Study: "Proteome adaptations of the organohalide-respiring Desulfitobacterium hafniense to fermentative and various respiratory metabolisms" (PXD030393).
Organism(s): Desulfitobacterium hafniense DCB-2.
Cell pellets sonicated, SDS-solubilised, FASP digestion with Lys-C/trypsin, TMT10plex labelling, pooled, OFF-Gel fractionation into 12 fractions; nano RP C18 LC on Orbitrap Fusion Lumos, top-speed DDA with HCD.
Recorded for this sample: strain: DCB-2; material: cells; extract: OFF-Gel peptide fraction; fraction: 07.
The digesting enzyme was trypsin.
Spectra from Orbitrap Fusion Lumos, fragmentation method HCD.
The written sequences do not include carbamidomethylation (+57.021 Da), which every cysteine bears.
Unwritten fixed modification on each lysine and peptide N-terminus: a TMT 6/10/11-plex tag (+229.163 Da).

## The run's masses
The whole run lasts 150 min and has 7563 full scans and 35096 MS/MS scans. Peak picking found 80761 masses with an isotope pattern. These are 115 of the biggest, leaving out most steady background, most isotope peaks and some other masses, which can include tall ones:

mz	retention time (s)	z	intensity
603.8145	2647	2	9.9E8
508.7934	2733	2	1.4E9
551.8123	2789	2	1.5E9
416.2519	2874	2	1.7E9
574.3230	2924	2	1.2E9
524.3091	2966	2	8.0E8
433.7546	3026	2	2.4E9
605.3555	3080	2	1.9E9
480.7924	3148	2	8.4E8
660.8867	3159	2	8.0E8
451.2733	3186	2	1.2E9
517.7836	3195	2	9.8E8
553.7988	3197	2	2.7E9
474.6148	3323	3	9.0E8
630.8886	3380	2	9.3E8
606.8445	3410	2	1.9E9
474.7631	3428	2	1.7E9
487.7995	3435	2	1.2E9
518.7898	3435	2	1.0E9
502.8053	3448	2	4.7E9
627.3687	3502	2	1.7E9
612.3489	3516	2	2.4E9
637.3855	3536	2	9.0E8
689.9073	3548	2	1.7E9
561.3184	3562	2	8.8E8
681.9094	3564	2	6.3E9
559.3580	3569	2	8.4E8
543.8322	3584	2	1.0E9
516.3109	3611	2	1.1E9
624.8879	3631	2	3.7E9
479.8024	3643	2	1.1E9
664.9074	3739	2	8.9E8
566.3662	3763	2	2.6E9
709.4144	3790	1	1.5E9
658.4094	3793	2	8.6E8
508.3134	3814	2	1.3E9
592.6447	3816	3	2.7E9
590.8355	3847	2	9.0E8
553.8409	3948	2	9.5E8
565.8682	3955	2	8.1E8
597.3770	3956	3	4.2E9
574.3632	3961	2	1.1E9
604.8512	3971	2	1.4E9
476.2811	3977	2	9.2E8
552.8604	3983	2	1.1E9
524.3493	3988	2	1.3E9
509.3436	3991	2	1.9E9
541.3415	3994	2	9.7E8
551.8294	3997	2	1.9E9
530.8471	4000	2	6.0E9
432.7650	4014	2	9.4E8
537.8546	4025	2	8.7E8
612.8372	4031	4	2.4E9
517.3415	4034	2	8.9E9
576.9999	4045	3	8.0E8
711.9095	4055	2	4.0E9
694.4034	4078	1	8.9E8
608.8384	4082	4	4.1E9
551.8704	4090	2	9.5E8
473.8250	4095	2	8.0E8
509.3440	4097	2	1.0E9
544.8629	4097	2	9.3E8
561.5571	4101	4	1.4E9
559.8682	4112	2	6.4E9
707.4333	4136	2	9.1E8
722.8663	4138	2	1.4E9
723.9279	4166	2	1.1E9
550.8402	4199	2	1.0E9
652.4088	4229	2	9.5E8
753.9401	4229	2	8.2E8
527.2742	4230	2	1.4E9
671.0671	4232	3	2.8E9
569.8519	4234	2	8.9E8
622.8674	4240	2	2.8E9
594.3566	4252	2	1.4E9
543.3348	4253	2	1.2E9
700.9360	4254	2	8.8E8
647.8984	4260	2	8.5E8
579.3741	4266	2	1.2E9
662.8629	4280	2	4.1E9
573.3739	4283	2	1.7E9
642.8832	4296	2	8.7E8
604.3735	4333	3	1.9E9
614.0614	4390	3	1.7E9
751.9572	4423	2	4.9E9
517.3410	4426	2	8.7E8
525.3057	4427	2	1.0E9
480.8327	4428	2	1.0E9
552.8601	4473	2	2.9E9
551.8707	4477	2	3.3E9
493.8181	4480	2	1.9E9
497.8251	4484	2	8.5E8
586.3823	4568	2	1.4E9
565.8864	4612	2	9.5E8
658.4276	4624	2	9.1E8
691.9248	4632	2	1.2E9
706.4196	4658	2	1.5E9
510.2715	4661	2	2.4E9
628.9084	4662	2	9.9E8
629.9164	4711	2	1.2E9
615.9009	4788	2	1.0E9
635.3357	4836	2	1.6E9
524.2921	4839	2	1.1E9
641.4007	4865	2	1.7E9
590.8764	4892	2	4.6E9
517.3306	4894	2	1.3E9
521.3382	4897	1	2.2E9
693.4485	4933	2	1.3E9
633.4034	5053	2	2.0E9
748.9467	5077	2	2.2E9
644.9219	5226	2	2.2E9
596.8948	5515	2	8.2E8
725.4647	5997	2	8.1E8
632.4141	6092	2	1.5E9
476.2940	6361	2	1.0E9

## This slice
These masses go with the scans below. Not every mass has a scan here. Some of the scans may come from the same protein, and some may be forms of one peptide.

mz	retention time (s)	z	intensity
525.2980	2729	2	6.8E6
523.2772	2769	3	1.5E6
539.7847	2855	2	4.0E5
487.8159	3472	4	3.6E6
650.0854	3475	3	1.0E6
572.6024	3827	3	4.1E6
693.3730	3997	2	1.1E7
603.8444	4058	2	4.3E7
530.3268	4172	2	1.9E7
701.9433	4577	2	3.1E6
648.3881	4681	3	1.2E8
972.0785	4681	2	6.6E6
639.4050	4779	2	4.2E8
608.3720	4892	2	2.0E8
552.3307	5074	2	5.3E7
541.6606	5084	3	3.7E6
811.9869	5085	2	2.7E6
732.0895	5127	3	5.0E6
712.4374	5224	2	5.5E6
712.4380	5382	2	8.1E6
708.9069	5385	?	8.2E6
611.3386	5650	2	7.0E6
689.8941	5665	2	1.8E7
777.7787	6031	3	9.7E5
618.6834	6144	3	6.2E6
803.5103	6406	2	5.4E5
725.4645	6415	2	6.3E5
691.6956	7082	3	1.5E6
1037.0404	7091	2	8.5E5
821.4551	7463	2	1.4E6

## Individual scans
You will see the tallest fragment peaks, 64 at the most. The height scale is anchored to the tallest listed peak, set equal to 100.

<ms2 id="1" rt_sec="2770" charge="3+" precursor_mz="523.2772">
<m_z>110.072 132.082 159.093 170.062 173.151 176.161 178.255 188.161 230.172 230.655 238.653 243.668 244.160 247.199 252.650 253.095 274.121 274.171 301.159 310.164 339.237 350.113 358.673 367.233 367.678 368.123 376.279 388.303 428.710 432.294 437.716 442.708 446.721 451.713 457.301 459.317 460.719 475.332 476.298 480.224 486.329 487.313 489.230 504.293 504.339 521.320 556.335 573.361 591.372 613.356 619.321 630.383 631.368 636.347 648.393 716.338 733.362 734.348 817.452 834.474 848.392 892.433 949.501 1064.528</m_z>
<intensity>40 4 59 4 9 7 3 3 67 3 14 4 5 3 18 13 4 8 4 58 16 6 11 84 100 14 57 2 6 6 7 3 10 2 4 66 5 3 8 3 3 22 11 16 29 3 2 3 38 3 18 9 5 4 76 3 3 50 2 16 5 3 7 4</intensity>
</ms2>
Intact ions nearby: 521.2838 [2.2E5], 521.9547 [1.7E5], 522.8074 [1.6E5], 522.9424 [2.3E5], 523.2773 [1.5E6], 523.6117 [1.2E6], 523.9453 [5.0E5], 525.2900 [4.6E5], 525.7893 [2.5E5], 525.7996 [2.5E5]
Likeliest peptide: HHDDWGSQK (99%)
Identified fragments: y1 376.279; y2 504.339; y3 591.372; y4 648.393; y5 834.474; y6 949.501; y7 1064.528; b1 367.233; b2 504.293; b2++ 252.650; b3 619.321; b3++ 310.164; b4 734.348; b4++ 367.678; b5++ 460.719; b6++ 489.230; y2-H2O 486.329; y2-NH3 487.313; y2-NH3++ 244.160; y3-H2O 573.361; y4-H2O 630.383; y4-NH3 631.368; y5-NH3 817.452; b3-H2O++ 301.159; b4-H2O 716.338; b4-H2O++ 358.673; b5-H2O++ 451.713; b6-H2O++ 480.224; a1 339.237; a2 476.298; int. HD 253.095; int. HDD 368.123; imm H 110.072; imm W 159.093; whole tag 230.172

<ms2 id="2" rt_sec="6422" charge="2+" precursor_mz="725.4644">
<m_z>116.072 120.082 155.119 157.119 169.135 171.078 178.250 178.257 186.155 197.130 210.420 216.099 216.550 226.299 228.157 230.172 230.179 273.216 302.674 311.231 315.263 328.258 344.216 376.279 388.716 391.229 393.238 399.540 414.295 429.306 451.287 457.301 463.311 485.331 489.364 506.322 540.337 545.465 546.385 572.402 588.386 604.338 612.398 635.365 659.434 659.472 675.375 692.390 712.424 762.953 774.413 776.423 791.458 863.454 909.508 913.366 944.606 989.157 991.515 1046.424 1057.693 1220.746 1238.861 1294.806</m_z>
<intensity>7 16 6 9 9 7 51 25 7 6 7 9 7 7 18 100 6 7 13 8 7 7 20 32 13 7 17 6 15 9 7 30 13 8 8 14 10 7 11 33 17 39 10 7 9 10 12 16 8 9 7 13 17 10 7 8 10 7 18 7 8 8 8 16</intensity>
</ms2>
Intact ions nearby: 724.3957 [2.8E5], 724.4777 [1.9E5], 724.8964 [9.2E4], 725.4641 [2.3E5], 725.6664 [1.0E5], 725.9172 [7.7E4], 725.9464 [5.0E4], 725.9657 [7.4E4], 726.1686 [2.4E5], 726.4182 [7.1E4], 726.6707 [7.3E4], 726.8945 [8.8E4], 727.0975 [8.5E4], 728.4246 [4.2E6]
Likeliest peptide: YLEGVLGLK (99%)
Identified fragments: y1 376.279; y2 489.364; y3 546.385; y4 659.472; y7 944.606; y8 1057.693; b1 393.238; b2 506.322; b3 635.365; b4 692.390; b5 791.458; whole tag 230.172

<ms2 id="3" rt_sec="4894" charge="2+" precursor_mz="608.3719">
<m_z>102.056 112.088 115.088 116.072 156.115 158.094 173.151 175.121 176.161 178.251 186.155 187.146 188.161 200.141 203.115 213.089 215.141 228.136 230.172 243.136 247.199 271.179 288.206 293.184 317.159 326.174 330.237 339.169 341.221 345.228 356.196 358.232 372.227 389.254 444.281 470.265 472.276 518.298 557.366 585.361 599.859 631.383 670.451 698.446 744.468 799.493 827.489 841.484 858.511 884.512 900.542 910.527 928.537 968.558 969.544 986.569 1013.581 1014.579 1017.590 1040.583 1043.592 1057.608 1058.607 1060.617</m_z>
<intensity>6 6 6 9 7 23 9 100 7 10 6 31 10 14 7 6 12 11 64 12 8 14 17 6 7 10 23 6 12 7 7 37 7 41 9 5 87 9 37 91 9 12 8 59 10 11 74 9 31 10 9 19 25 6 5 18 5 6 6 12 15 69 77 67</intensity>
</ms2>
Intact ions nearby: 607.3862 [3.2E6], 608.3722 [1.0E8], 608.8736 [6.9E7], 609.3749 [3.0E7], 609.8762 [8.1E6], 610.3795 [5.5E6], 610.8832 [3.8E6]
Likeliest peptide: QNLLETIR (99%)
Identified fragments: y1 175.121; y2 288.206; y3 389.254; y4 518.298; y5 631.383; y6 744.468; y7 858.511; b1 358.232; b2 472.276; b3 585.361; b4 698.446; b5 827.489; b6 928.537; y1-NH3 158.094; y2-NH3 271.179; y3-NH3 372.227; y7-NH3 841.484; b6-H2O 910.527; a1 330.237; a2 444.281; a3 557.366; a4 670.451; a5 799.493; a6 900.542; precursor-NH3++ 599.859; int. TI-CO 187.146; int. NL-CO 200.141; int. TI 215.141; int. NL 228.136; int. LE 243.136; int. NLL 341.221; int. NLLE 470.265; imm E 102.056; imm R-NH3 112.088; whole tag 230.172

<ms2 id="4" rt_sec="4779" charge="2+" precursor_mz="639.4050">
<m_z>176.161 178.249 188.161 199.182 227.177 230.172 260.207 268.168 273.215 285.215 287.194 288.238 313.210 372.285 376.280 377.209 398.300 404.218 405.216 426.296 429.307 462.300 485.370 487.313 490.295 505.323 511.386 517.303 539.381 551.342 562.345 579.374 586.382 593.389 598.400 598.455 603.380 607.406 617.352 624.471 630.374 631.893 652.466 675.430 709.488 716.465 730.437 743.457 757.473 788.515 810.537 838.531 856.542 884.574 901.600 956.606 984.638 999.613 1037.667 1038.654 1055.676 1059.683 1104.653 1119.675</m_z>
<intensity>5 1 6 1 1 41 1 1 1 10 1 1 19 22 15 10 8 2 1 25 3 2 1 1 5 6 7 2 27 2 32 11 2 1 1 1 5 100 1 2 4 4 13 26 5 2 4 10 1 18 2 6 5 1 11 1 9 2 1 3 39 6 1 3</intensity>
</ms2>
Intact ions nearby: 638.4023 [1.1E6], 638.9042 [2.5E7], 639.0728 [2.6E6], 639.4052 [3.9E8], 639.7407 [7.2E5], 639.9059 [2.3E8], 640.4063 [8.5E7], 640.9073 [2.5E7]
Likeliest peptide: M(ox)IIIGEK (60%) or M(ox)ILIGEK (35%)
These differ only by I and L, which have the same mass.
Identified fragments for the first candidate: y1 376.280; y2 505.323; y3 562.345; y4 675.430; y5 788.515; y6 901.600; b1 377.209; b2 490.295; b3 603.380; b4 716.465; y2-H2O 487.313; y6-NH3 884.574; b2-CH4SO 426.296; b3-CH4SO 539.381; b4-CH4SO 652.466; b5-CH4SO 709.488; b6-CH4SO 838.531; a2 462.300; precursor-CH4SO++ 607.406; whole tag 230.172

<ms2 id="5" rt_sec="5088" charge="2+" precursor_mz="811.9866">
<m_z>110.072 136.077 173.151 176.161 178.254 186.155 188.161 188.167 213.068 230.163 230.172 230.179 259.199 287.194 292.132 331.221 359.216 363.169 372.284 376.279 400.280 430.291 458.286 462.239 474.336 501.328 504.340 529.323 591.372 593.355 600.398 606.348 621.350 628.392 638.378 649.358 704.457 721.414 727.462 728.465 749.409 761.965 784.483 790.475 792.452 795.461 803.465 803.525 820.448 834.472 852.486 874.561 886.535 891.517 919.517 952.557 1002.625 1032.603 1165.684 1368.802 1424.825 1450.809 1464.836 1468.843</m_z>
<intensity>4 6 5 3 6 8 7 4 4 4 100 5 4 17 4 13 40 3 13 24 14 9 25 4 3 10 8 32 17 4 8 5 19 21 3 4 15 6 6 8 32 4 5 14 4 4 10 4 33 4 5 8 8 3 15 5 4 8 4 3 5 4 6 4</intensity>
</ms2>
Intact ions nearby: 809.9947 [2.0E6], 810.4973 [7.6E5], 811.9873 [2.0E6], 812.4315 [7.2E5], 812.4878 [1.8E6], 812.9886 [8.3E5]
Likeliest peptide: EVYQAVLSQK (99%)
Identified fragments: y1 376.279; y2 504.340; y3 591.372; y4 704.457; y5 803.525; y6 874.561; y7 1002.625; y8 1165.684; b1 359.216; b2 458.286; b3 621.350; b4 749.409; b5 820.448; b6 919.517; b7 1032.603; a1 331.221; a2 430.291; a3 593.355; a4 721.414; a5 792.452; a6 891.517; int. YQ 292.132; int. YQA 363.169; int. VYQA 462.239; imm Y 136.077; whole tag 230.172

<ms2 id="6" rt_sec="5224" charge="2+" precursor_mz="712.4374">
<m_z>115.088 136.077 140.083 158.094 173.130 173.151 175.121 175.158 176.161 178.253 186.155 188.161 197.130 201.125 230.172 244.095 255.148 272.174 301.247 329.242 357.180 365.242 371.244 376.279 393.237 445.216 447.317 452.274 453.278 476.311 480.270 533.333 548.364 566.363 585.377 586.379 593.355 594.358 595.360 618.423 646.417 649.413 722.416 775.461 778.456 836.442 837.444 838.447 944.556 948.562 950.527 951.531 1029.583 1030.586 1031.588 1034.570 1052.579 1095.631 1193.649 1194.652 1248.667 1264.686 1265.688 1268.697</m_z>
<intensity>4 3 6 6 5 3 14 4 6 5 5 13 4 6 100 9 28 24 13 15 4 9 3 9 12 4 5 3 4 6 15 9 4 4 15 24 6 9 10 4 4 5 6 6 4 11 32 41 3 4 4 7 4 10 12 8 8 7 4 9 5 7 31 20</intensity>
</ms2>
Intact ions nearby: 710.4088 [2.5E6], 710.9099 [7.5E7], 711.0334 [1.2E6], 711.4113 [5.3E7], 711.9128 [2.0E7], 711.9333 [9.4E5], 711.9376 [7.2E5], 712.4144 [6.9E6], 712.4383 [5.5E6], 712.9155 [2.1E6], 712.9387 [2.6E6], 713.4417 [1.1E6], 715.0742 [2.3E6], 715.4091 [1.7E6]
Likeliest peptide: VFGIETTAK (90%)
Identified fragments: y1 376.279; y2 447.317; y3 548.364; y4 649.413; y5 778.456; y7 948.562; y8 1095.631; b1 329.242; b2 476.311; b3 533.333; b4 646.417; b5 775.461; b8-H2O 1030.586; a1 301.247; a4 618.423; whole tag 230.172; b8-H2O iso1 1031.588

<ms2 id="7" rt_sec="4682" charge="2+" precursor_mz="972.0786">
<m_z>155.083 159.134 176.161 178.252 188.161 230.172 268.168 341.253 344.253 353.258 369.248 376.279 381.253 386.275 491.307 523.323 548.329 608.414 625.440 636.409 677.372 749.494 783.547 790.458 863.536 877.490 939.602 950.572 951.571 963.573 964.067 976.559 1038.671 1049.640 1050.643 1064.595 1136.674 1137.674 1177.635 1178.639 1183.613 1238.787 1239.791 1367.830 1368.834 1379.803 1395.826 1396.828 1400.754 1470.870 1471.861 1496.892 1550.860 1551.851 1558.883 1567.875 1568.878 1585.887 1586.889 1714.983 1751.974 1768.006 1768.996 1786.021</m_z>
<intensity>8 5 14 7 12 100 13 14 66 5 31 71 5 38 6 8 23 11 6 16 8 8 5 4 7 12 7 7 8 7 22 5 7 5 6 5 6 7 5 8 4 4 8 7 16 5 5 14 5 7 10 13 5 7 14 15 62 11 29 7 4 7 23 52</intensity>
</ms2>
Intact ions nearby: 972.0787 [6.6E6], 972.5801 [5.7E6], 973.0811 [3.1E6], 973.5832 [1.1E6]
Likeliest peptide: RPGLINSVSLEGDK (99%)
Identified fragments: y1 376.279; y2 491.307; y3 548.329; y4 677.372; y5 790.458; y6 877.490; y7 976.559; y9 1177.635; b1 386.275; b11 1395.826; b13 1567.875; b3-NH3 523.323; b4-NH3 636.409; b5-NH3 749.494; b6-NH3 863.536; b7-NH3 950.572; b8-NH3 1049.640; b9-NH3 1136.674; b13-NH3 1550.860; a11 1367.830; precursor-NH3++ 963.573; int. PGL 268.168; int. PGLI 381.253; whole tag 230.172; b7-NH3 iso1 951.571; b8-NH3 iso1 1050.643; b9-NH3 iso1 1137.674; b13-NH3 iso1 1551.851

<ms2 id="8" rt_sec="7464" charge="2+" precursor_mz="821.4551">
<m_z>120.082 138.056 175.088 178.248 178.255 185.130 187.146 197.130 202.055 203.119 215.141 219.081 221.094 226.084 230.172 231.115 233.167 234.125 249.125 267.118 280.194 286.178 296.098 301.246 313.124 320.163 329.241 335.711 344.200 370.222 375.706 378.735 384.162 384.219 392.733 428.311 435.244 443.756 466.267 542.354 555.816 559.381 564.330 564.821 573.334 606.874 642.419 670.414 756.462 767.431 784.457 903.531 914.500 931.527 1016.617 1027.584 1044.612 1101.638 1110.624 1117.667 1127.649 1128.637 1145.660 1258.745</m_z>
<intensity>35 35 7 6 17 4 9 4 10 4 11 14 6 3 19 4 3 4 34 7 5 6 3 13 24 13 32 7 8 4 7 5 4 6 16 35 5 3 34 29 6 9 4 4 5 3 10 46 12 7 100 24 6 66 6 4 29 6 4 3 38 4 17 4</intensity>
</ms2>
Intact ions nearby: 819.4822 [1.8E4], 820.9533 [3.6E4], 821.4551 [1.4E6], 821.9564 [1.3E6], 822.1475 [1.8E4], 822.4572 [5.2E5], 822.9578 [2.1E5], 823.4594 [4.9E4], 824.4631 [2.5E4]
Likeliest peptide: VVNQNFLTLAM(ox)F (99%)
Identified fragments: y2 313.124; y3 384.162; b1 329.241; b2 428.311; b3 542.354; b4 670.414; b5 784.457; b6 931.527; b7 1044.612; b8 1145.660; b9 1258.745; y2-CH4SO 249.125; y3-CH4SO 320.163; b5-NH3 767.431; b6-NH3 914.500; b7-NH3 1027.584; b8-H2O 1127.649; b8-NH3 1128.637; a1 301.246; a4 642.419; a5 756.462; a6 903.531; a7 1016.617; a8 1117.667; int. LA 185.130; int. LT-CO 187.146; int. LT-H2O 197.130; int. LT 215.141; int. AM(ox) 219.081; int. TLA 286.178; imm F 120.082; whole tag 230.172

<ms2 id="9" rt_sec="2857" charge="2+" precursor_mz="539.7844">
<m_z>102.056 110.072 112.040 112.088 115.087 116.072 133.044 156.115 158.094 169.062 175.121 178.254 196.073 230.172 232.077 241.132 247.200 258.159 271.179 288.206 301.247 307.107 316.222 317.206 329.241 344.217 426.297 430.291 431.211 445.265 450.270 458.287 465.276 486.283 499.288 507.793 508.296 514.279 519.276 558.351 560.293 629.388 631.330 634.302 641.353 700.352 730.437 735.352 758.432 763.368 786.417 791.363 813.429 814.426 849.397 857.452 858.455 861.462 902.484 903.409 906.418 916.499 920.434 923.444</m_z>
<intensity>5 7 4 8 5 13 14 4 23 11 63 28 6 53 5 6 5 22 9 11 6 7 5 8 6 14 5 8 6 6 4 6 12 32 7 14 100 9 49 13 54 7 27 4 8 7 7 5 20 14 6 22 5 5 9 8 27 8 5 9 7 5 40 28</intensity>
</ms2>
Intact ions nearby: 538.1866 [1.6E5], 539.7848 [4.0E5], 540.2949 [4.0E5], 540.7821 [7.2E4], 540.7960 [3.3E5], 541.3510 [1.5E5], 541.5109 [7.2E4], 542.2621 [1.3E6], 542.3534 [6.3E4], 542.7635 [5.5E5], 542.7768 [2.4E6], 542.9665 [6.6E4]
Likeliest peptide: NTDACLR (99%)
Identified fragments: y1 175.121; y2 288.206; y4 519.276; y5 634.302; y6 735.352; b1 344.217; b2 445.265; b3 560.293; b4 631.330; b5 791.363; y1-NH3 158.094; y2-NH3 271.179; y3-NH3 431.211; a1 316.222; a5 763.368; imm R-NH3 112.088; imm C(cam) 133.044; whole tag 230.172

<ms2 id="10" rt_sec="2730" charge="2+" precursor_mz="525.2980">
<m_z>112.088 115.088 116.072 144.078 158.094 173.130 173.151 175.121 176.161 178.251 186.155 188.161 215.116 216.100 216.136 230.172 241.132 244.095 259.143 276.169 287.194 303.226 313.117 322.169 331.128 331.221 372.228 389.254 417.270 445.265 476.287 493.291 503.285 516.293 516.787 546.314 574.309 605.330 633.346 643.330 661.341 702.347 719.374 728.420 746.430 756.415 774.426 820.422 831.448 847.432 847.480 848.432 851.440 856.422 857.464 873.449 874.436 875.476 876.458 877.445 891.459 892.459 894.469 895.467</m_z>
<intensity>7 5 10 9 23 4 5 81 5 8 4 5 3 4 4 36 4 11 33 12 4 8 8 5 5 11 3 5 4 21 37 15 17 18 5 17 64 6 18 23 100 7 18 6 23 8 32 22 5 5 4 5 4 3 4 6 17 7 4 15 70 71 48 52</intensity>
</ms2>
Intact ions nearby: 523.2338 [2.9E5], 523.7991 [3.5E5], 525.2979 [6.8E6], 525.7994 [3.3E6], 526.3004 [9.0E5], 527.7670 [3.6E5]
Likeliest peptide: TNESITR (99%)
Identified fragments: y1 175.121; y2 276.169; y3 389.254; y4 476.287; y5 605.330; y6 719.374; b1 331.221; b2 445.265; b3 574.309; b4 661.341; b5 774.426; b6 875.476; y1-NH3 158.094; y2-NH3 259.143; y3-NH3 372.228; y6-NH3 702.347; b4-H2O 643.330; b5-H2O 756.415; b6-H2O 857.464; a1 303.226; a2 417.270; a3 546.314; a4 633.346; a5 746.430; a6 847.480; precursor-H2O++ 516.293; precursor-NH3++ 516.787; int. NE-CO 216.100; int. NE 244.095; int. NES-H2O 313.117; int. NES 331.128; imm R-NH3 112.088; whole tag 230.172

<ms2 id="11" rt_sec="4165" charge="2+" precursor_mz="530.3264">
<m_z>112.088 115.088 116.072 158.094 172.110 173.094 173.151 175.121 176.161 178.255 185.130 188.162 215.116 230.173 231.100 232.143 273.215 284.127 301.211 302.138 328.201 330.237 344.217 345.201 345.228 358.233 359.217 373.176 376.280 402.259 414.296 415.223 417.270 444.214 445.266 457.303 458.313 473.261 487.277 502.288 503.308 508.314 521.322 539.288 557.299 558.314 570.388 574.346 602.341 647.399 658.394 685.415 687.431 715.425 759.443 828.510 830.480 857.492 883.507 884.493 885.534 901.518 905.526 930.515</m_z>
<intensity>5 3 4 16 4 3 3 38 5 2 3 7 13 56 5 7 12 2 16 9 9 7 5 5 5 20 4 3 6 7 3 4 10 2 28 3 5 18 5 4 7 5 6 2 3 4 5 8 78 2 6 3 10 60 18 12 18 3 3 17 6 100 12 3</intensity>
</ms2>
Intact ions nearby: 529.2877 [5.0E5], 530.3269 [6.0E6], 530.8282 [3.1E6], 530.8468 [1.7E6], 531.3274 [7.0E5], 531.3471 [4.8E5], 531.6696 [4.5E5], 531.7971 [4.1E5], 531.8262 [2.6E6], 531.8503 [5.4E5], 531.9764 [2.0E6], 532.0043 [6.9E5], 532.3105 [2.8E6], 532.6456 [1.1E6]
Likeliest peptide: ATEALLGR (99%)
Identified fragments: y1 175.121; y2 232.143; y3 345.228; y4 458.313; y6 658.394; y7 759.443; b1 301.211; b2 402.259; b4 602.341; b5 715.425; b6 828.510; b7 885.534; y1-NH3 158.094; y2-NH3 215.116; y3-NH3 328.201; a1 273.215; a3 503.308; a4 574.346; a5 687.431; precursor-H2O++ 521.322; int. AL 185.130; int. TE 231.100; int. TEA-H2O 284.127; int. TEA 302.138; int. TEAL 415.223; imm R-NH3 112.088; whole tag 230.173

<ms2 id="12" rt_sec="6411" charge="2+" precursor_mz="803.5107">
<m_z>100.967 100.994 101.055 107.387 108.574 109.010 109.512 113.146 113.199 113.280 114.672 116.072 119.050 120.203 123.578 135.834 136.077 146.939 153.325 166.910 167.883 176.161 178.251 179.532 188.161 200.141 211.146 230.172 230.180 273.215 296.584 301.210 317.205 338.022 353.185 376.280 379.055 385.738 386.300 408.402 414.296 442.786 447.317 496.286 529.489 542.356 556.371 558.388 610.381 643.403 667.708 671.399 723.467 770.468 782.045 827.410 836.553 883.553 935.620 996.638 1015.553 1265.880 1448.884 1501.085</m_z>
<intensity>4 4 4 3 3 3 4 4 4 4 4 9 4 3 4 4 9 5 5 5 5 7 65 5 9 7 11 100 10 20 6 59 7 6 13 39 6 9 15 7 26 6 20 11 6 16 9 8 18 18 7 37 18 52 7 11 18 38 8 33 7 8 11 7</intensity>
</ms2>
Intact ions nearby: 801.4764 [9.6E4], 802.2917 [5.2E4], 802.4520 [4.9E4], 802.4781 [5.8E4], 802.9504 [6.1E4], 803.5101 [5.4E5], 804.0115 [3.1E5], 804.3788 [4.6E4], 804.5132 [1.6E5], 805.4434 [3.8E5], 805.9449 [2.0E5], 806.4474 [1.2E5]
Likeliest peptide: AIQQ(deam)VLLYAK (99%)
Identified fragments: y1 376.280; y2 447.317; y3 610.381; y4 723.467; y5 836.553; y6 935.620; b1 301.210; b2 414.296; b3 542.356; b4 671.399; b5 770.468; b6 883.553; b7 996.638; a1 273.215; a2 386.300; a4 643.403; imm Y 136.077; whole tag 230.172

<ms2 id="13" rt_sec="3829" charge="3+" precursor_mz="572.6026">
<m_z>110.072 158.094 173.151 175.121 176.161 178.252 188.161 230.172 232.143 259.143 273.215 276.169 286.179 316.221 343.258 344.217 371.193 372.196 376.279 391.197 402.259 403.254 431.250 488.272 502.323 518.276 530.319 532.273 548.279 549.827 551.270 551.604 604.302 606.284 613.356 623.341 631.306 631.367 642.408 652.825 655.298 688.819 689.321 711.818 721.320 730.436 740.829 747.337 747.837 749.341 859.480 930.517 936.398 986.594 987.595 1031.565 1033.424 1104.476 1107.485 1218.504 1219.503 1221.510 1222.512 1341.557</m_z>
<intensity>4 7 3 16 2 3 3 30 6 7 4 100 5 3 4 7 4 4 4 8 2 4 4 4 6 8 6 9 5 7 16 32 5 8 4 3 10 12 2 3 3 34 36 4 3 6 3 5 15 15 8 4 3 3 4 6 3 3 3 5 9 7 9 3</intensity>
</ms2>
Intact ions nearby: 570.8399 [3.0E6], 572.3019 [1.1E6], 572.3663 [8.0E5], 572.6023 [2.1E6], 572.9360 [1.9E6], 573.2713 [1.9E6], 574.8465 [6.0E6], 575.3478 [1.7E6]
Likeliest peptide: unidentified

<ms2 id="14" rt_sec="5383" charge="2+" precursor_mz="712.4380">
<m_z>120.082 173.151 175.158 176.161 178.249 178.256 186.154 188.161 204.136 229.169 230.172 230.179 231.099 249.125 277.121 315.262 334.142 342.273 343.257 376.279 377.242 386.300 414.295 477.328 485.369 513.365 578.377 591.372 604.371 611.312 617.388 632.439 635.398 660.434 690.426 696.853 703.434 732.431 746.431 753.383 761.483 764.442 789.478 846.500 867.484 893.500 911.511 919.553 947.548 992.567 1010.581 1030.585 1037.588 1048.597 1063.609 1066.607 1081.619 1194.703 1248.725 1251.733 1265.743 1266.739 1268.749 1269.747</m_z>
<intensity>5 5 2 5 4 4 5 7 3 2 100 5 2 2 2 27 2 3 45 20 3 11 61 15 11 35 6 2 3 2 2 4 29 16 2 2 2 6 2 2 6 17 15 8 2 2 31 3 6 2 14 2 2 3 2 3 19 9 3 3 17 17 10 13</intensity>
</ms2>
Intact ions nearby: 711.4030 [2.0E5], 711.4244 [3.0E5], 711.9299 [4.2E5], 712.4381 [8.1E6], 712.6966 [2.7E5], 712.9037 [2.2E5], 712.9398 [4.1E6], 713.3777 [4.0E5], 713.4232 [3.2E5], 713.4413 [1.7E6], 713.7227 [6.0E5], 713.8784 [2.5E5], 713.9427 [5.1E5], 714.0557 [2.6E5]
Likeliest peptide: LAVFEGTTK (99%)
Identified fragments: y1 376.279; y2 477.328; y3 578.377; y4 635.398; y5 764.442; y6 911.511; y7 1010.581; y8 1081.619; b1 343.257; b2 414.295; b3 513.365; b4 660.434; b5 789.478; b6 846.500; b7 947.548; b8 1048.597; y4-H2O 617.388; y5-H2O 746.431; y6-H2O 893.500; y7-H2O 992.567; y8-H2O 1063.609; b8-H2O 1030.585; a1 315.262; a2 386.300; a3 485.369; a4 632.439; a5 761.483; a7 919.553; precursor-H2O++ 703.434; int. FE-CO 249.125; int. FE 277.121; int. FEG 334.142; imm F 120.082; whole tag 230.172

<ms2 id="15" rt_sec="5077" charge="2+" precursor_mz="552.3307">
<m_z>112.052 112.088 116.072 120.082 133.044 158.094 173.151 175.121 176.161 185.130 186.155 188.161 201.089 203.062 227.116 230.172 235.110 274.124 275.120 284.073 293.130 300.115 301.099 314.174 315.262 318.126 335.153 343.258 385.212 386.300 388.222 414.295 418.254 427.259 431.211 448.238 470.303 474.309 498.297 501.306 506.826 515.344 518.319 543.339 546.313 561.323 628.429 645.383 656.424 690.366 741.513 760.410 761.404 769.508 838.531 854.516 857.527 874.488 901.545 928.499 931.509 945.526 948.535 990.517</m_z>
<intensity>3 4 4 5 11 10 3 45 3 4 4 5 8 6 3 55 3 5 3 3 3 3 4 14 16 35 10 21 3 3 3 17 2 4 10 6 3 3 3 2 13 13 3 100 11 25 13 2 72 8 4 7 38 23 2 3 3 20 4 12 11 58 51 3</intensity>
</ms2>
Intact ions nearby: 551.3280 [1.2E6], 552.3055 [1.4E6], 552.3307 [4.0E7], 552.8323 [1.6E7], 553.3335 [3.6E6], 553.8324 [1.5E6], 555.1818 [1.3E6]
Likeliest peptide: LAEIICR (99%)
Identified fragments: y1 175.121; y2 335.153; y3 448.238; y4 561.323; y5 690.366; y6 761.404; b1 343.258; b2 414.295; b3 543.339; b4 656.424; b5 769.508; y1-NH3 158.094; y2-NH3 318.126; y3-NH3 431.211; a1 315.262; a2 386.300; a3 515.344; a4 628.429; a5 741.513; int. AE 201.089; int. IC 274.124; int. AEI 314.174; int. AEII 427.259; imm R-NH3 112.088; imm C(cam) 133.044; whole tag 230.172

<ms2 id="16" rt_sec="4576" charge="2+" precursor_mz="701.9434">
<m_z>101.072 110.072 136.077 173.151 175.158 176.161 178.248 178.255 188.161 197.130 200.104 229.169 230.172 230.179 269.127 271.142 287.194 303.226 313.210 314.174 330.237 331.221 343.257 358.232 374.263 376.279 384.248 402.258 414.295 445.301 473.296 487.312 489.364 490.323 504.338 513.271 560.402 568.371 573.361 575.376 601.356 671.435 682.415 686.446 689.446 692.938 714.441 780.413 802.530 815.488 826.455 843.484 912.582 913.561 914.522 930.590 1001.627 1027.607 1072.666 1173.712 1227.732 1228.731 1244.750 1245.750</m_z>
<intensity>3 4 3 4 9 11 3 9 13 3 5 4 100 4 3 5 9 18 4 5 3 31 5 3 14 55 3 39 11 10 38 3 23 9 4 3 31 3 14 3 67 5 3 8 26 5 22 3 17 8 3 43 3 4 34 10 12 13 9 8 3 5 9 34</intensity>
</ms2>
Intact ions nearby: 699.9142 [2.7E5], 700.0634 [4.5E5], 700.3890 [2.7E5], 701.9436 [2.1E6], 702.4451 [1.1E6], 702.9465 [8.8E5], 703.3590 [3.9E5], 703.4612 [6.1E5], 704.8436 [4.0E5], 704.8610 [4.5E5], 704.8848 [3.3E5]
Likeliest peptide: TAAQIEAIK (99%)
Identified fragments: y1 376.279; y2 489.364; y3 560.402; y4 689.446; y5 802.530; y6 930.590; y7 1001.627; y8 1072.666; b1 331.221; b2 402.258; b3 473.296; b4 601.356; b5 714.441; b6 843.484; b7 914.522; b8 1027.607; y4-H2O 671.435; y6-H2O 912.582; y6-NH3 913.561; b2-H2O 384.248; b6-NH3 826.455; a1 303.226; a2 374.263; a3 445.301; a4 573.361; a5 686.446; a6 815.488; precursor-H2O++ 692.938; int. AQ 200.104; int. AAQ 271.142; int. IEA 314.174; imm Q 101.072; whole tag 230.172

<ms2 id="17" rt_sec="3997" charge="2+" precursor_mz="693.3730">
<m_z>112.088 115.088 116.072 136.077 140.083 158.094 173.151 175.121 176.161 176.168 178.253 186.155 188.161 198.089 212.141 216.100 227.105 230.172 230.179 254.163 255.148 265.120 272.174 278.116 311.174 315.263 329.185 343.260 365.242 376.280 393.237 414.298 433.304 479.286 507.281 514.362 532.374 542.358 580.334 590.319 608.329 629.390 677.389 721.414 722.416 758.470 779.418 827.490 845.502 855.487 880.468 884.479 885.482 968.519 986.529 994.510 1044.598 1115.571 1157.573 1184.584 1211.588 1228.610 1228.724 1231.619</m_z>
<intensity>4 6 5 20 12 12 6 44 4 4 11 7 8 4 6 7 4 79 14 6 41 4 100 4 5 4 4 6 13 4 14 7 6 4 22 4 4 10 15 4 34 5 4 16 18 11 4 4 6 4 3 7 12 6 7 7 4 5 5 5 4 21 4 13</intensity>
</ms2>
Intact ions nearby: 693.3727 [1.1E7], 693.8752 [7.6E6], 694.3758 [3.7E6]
Likeliest peptide: YNTIYTEPR (99%)
Identified fragments: y1 175.121; y2 272.174; b1 393.237; b2 507.281; b3 608.329; b4 721.414; b5 884.479; y1-NH3 158.094; y2-H2O 254.163; y2-NH3 255.148; b3-H2O 590.319; a1 365.242; a2 479.286; a3 580.334; int. NT-H2O 198.089; int. NT 216.100; int. EP 227.105; int. YT 265.120; int. NTI-H2O 311.174; int. NTI 329.185; imm R-NH3 112.088; imm Y 136.077; whole tag 230.172

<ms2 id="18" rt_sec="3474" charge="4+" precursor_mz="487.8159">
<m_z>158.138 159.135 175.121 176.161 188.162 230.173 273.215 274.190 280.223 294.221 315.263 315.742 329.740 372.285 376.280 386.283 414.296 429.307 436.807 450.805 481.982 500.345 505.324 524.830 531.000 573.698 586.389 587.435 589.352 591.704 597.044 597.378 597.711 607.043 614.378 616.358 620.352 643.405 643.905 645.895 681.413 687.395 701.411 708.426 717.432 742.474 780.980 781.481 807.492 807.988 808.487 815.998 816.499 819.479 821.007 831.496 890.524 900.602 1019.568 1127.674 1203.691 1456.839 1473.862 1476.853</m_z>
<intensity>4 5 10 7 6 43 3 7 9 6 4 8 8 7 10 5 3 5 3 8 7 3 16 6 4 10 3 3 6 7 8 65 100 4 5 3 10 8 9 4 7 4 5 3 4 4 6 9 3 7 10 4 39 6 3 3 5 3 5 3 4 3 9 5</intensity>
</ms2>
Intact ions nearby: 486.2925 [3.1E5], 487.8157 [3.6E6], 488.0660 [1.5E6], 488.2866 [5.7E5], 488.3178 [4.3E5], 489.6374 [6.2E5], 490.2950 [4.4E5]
Likeliest peptide: KAIEAKDEK (99%)
Identified fragments: y1 376.280; y2 505.324; y3 620.352; y5++ 524.830; y6++ 589.352; y7++ 645.895; y8++ 681.413; b1 587.435; b1++ 294.221; b2++ 329.740; b3++ 386.283; b4 900.602; b4++ 450.805; b7+++ 481.982; whole tag 230.173

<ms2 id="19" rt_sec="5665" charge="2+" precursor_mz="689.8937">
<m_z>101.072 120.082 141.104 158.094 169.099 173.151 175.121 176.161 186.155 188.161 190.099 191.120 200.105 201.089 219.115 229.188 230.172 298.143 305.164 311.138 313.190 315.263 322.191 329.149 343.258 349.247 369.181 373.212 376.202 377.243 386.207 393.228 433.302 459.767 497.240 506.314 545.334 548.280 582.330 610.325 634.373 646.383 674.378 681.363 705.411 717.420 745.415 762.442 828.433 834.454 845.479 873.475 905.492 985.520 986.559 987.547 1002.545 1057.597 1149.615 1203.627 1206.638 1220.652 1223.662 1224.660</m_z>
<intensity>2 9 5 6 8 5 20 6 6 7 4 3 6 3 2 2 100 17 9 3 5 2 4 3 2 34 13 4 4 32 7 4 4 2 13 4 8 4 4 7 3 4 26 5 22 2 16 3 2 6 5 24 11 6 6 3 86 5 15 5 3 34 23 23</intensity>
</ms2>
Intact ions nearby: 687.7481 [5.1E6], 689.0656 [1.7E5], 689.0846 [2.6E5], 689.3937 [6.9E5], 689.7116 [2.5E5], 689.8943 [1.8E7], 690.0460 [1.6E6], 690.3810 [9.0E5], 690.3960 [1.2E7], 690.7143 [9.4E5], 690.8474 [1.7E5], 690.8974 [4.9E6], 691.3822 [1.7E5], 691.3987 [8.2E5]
Likeliest peptide: FPAEAQLAFR (99%)
Identified fragments: y1 175.121; y2 322.191; y3 393.228; y4 506.314; y5 634.373; y6 705.411; y7 834.454; y8 905.492; y9 1002.545; b1 377.243; b3 545.334; b4 674.378; b5 745.415; b6 873.475; b7 986.559; b8 1057.597; y1-NH3 158.094; y2-NH3 305.164; y3-NH3 376.202; y9-NH3 985.520; a1 349.247; a4 646.383; a5 717.420; a6 845.479; int. PA-CO 141.104; int. PA 169.099; int. AF-CO 191.120; int. AQ 200.105; int. AE 201.089; int. AF 219.115; int. PAE 298.143; int. EAQ-H2O 311.138; int. AQL 313.190; int. EAQ 329.149; int. PAEA 369.181; int. PAEAQ 497.240; int. PAEAQL 610.325; imm Q 101.072; imm F 120.082; whole tag 230.172

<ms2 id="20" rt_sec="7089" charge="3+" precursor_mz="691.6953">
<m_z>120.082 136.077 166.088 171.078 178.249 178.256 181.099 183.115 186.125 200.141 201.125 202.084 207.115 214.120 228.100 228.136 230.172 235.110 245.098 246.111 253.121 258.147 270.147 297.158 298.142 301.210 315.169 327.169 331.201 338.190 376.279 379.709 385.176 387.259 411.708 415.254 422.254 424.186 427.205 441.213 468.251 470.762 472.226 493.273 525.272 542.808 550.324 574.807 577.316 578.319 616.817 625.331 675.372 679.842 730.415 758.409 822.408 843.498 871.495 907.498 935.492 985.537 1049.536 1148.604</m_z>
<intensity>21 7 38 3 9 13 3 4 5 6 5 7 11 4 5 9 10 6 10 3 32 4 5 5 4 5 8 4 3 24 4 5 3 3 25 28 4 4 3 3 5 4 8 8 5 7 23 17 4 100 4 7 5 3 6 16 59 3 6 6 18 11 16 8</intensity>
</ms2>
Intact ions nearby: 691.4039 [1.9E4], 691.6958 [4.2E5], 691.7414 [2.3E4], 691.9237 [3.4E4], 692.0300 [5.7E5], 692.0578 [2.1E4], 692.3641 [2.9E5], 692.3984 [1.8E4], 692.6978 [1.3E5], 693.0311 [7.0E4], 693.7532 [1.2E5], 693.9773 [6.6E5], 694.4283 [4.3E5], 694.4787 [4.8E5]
Likeliest peptide: ANYPM(ox)INVTSGLSNISF (99%)
Identified fragments: y1 166.088; y2 253.121; b1 301.210; b2 415.254; b3 578.319; b4 675.372; b5 822.408; b6 935.492; b7 1049.536; b8 1148.604; y2-H2O 235.110; b5-CH4SO 758.409; b6-CH4SO 871.495; b7-CH4SO 985.537; a2 387.259; a3 550.324; a6 907.498; int. VT-H2O 183.115; int. NV-CO 186.125; int. IN-CO 200.141; int. VT 201.125; int. SN 202.084; int. NV 214.120; int. TSG-H2O 228.100; int. IN 228.136; int. PM(ox) 245.098; int. TSG 246.111; int. SGL 258.147; int. NVT-H2O 297.158; int. NVT 315.169; int. PM(ox)IN 472.226; imm F 120.082; imm Y 136.077; whole tag 230.172

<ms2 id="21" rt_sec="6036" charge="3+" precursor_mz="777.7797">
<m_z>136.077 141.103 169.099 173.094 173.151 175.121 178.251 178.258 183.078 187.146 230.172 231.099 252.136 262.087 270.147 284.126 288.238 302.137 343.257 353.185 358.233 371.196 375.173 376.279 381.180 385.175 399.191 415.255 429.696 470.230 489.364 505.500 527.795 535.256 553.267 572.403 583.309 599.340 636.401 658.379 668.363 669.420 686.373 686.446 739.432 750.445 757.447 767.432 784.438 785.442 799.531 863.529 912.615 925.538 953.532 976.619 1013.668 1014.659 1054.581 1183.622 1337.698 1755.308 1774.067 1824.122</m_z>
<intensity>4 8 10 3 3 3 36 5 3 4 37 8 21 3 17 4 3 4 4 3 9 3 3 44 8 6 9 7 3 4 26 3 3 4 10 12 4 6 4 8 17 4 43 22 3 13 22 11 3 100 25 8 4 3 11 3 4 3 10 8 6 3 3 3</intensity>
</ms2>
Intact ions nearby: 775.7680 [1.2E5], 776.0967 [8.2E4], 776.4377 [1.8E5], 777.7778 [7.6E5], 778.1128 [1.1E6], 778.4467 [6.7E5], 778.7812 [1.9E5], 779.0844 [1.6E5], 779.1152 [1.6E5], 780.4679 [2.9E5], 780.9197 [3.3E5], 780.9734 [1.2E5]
Likeliest peptide: QGPSSVPATEATILNM(ox)IK (99%)
Identified fragments: y1 376.279; y2 489.364; y3 636.401; y4 750.445; y5 863.529; y6 976.619; b1 358.233; b2 415.255; b4 599.340; b5 686.373; b6 785.442; b8 953.532; b9 1054.581; b10 1183.622; y3-CH4SO 572.403; y4-CH4SO 686.446; y5-CH4SO 799.531; y6-CH4SO 912.615; y7-CH4SO 1013.668; b5-H2O 668.363; b6-H2O 767.432; b12-H2O 1337.698; a5 658.379; a6 757.447; a8 925.538; int. PA-CO 141.103; int. PA 169.099; int. AT 173.094; int. TE 231.099; int. PAT-H2O 252.136; int. NM(ox) 262.087; int. PAT 270.147; int. ATE-H2O 284.126; int. ATE 302.137; int. PSSV 371.196; int. LNM(ox) 375.173; int. PATE 399.191; int. PATEA 470.230; whole tag 230.172

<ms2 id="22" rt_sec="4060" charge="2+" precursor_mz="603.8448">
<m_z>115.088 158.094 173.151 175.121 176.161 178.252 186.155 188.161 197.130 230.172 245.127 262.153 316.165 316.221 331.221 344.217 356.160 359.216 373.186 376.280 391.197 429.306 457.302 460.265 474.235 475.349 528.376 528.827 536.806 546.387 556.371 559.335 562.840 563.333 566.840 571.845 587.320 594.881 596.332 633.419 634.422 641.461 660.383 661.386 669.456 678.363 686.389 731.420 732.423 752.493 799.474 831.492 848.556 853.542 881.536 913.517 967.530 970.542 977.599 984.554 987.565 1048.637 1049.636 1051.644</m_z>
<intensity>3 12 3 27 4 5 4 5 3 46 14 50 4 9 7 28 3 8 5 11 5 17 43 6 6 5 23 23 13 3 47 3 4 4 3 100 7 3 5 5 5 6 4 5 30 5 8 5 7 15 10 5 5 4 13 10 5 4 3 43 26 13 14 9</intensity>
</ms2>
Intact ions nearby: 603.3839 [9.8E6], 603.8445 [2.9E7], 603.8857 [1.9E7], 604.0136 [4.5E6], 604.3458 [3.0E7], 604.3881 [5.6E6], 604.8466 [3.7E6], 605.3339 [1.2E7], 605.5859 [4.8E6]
Likeliest peptide: NLVLM(ox)ESR (99%)
Identified fragments: y1 175.121; y2 262.153; y3 391.197; b1 344.217; b2 457.302; b3 556.371; b4 669.456; y1-NH3 158.094; y2-NH3 245.127; y3-H2O 373.186; y4-CH4SO 474.235; y5-CH4SO 587.320; y6-CH4SO 686.389; b5-CH4SO 752.493; b5-NH3 799.474; b6-CH4SO 881.536; a1 316.221; a2 429.306; a3 528.376; a4 641.461; precursor-CH4SO++ 571.845; whole tag 230.172

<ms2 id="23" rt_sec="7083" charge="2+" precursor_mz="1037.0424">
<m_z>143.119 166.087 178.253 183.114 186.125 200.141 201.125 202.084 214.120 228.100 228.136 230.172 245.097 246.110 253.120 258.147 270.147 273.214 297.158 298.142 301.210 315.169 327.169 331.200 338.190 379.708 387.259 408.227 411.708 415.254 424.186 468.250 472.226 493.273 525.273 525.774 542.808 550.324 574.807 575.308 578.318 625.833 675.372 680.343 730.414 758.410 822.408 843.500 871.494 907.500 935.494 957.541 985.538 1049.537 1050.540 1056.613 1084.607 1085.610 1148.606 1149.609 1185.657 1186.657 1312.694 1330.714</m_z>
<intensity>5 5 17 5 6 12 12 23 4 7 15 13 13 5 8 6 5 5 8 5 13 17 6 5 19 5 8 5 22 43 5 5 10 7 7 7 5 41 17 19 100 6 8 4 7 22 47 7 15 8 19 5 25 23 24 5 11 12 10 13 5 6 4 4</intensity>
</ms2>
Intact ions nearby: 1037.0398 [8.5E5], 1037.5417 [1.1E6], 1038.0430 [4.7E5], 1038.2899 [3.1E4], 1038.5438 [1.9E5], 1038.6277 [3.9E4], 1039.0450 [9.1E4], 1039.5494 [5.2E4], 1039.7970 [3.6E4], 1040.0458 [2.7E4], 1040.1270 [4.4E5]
Same neutral mass as scan 20, at another charge and at about the same time. Recurring here: that scan's b3, b4, b5, b6, b7, b8, y1 and y2.
Likeliest peptide: ANYPM(ox)INVTSGLSNISF (98%)
Identified fragments: y1 166.087; y2 253.120; b1 301.210; b2 415.254; b3 578.318; b4 675.372; b5 822.408; b6 935.494; b7 1049.537; b8 1148.606; b5-CH4SO 758.410; b6-CH4SO 871.494; b7-CH4SO 985.538; b8-CH4SO 1084.607; b9-CH4SO 1185.657; a1 273.214; a2 387.259; a3 550.324; a6 907.500; int. TSG-H2O 228.100; int. TSG 246.110; int. SGL 258.147; int. NVT-H2O 297.158; int. NVT 315.169; int. PM(ox)IN 472.226; whole tag 230.172; b7 iso1 1050.540; b8-CH4SO iso1 1085.610; b8 iso1 1149.609; b9-CH4SO iso1 1186.657

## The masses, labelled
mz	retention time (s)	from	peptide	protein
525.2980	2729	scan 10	TNESITR	Putative transcriptional regulator (B8FXU7)
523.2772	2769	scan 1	HHDDWGSQK	Uroporphyrinogen decarboxylase (URO-D) domain-containing protein (B8FXL0)
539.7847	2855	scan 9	NTDACLR	4Fe-4S ferredoxin-type domain-containing protein (B8FXG4)
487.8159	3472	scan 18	KAIEAKDEK	Dihydropteroate synthase DHPS (B8FW00)
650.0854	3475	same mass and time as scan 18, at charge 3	KAIEAKDEK	Dihydropteroate synthase DHPS (B8FW00)
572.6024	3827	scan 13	no label	-
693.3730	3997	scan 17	YNTIYTEPR	4Fe-4S ferredoxin-type domain-containing protein (B8FXG4)
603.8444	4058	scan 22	NLVLM(ox)ESR	4Fe-4S ferredoxin-type domain-containing protein (B8FXG4)
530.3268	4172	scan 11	ATEALLGR	Dihydropteroate synthase DHPS (B8FW00)
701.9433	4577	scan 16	TAAQIEAIK	Urocanate reductase (B8FPP0)
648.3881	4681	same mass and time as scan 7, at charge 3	RPGLINSVSLEGDK	Dihydropteroate synthase DHPS (B8FW00)
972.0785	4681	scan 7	RPGLINSVSLEGDK	Dihydropteroate synthase DHPS (B8FW00)
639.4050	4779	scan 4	M(ox)IIIGEK (I or L uncertain)	Dihydropteroate synthase DHPS (B8FW00)
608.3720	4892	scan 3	QNLLETIR	Uroporphyrinogen decarboxylase (URO-D) domain-containing protein (B8FXL0)
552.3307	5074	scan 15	LAEIICR	Uroporphyrinogen decarboxylase (URO-D) domain-containing protein (B8FXL0)
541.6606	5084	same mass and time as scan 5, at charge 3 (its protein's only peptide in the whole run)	EVYQAVLSQK	rsmI (rests on one peptide)
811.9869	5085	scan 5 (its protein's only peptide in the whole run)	EVYQAVLSQK	rsmI (rests on one peptide)
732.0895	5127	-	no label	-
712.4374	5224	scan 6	VFGIETTAK	Urocanate reductase (B8FPP0)
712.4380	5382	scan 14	LAVFEGTTK	Putative transcriptional regulator (B8FXU7)
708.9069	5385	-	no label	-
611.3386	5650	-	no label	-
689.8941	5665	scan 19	FPAEAQLAFR	4Fe-4S ferredoxin-type domain-containing protein (B8FXG4)
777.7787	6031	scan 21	QGPSSVPATEATILNM(ox)IK	Putative transcriptional regulator (B8FXU7)
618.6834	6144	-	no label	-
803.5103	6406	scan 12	AIQQ(deam)VLLYAK	Dihydropteroate synthase DHPS (B8FW00)
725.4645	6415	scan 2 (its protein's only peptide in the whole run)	YLEGVLGLK	Glycosyl transferase family 2 (B8FX65) (rests on one peptide)
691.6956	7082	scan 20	ANYPM(ox)INVTSGLSNISF	Dihydropteroate synthase DHPS (B8FW00)
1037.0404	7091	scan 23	ANYPM(ox)INVTSGLSNISF	Dihydropteroate synthase DHPS (B8FW00)
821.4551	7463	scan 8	VVNQNFLTLAM(ox)F	Dihydropteroate synthase DHPS (B8FW00)

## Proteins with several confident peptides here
- Scans 1, 3 and 15: 3 peptides of Uroporphyrinogen decarboxylase (URO-D) domain-containing protein (Dhaf_4610, B8FXL0). These scans cover residues 6-13, 158-164 and 173-181 of its 325 residues.
- Scans 4, 7, 8, 11, 12, 18, 20 and 23: 7 peptides of Dihydropteroate synthase DHPS (Dhaf_0722, B8FW00). These scans cover residues 1-7, 17-25, 81-104, 185-201, 208-219 and 240-247 of its 269 residues.
- Scans 6 and 16: 2 peptides of Urocanate reductase (Dhaf_1658, B8FPP0). These scans cover residues 269-277 and 553-561 of its 715 residues.
- Scans 9, 17, 19 and 22: 4 peptides of 4Fe-4S ferredoxin-type domain-containing protein (Dhaf_2860, B8FXG4). These scans cover residues 276-282, 400-417 and 596-604 of its 699 residues.
- Scans 10, 14 and 21: 3 peptides of Putative transcriptional regulator (Dhaf_4703, B8FXU7). These scans cover residues 114-131, 198-206 and 386-392 of its 433 residues.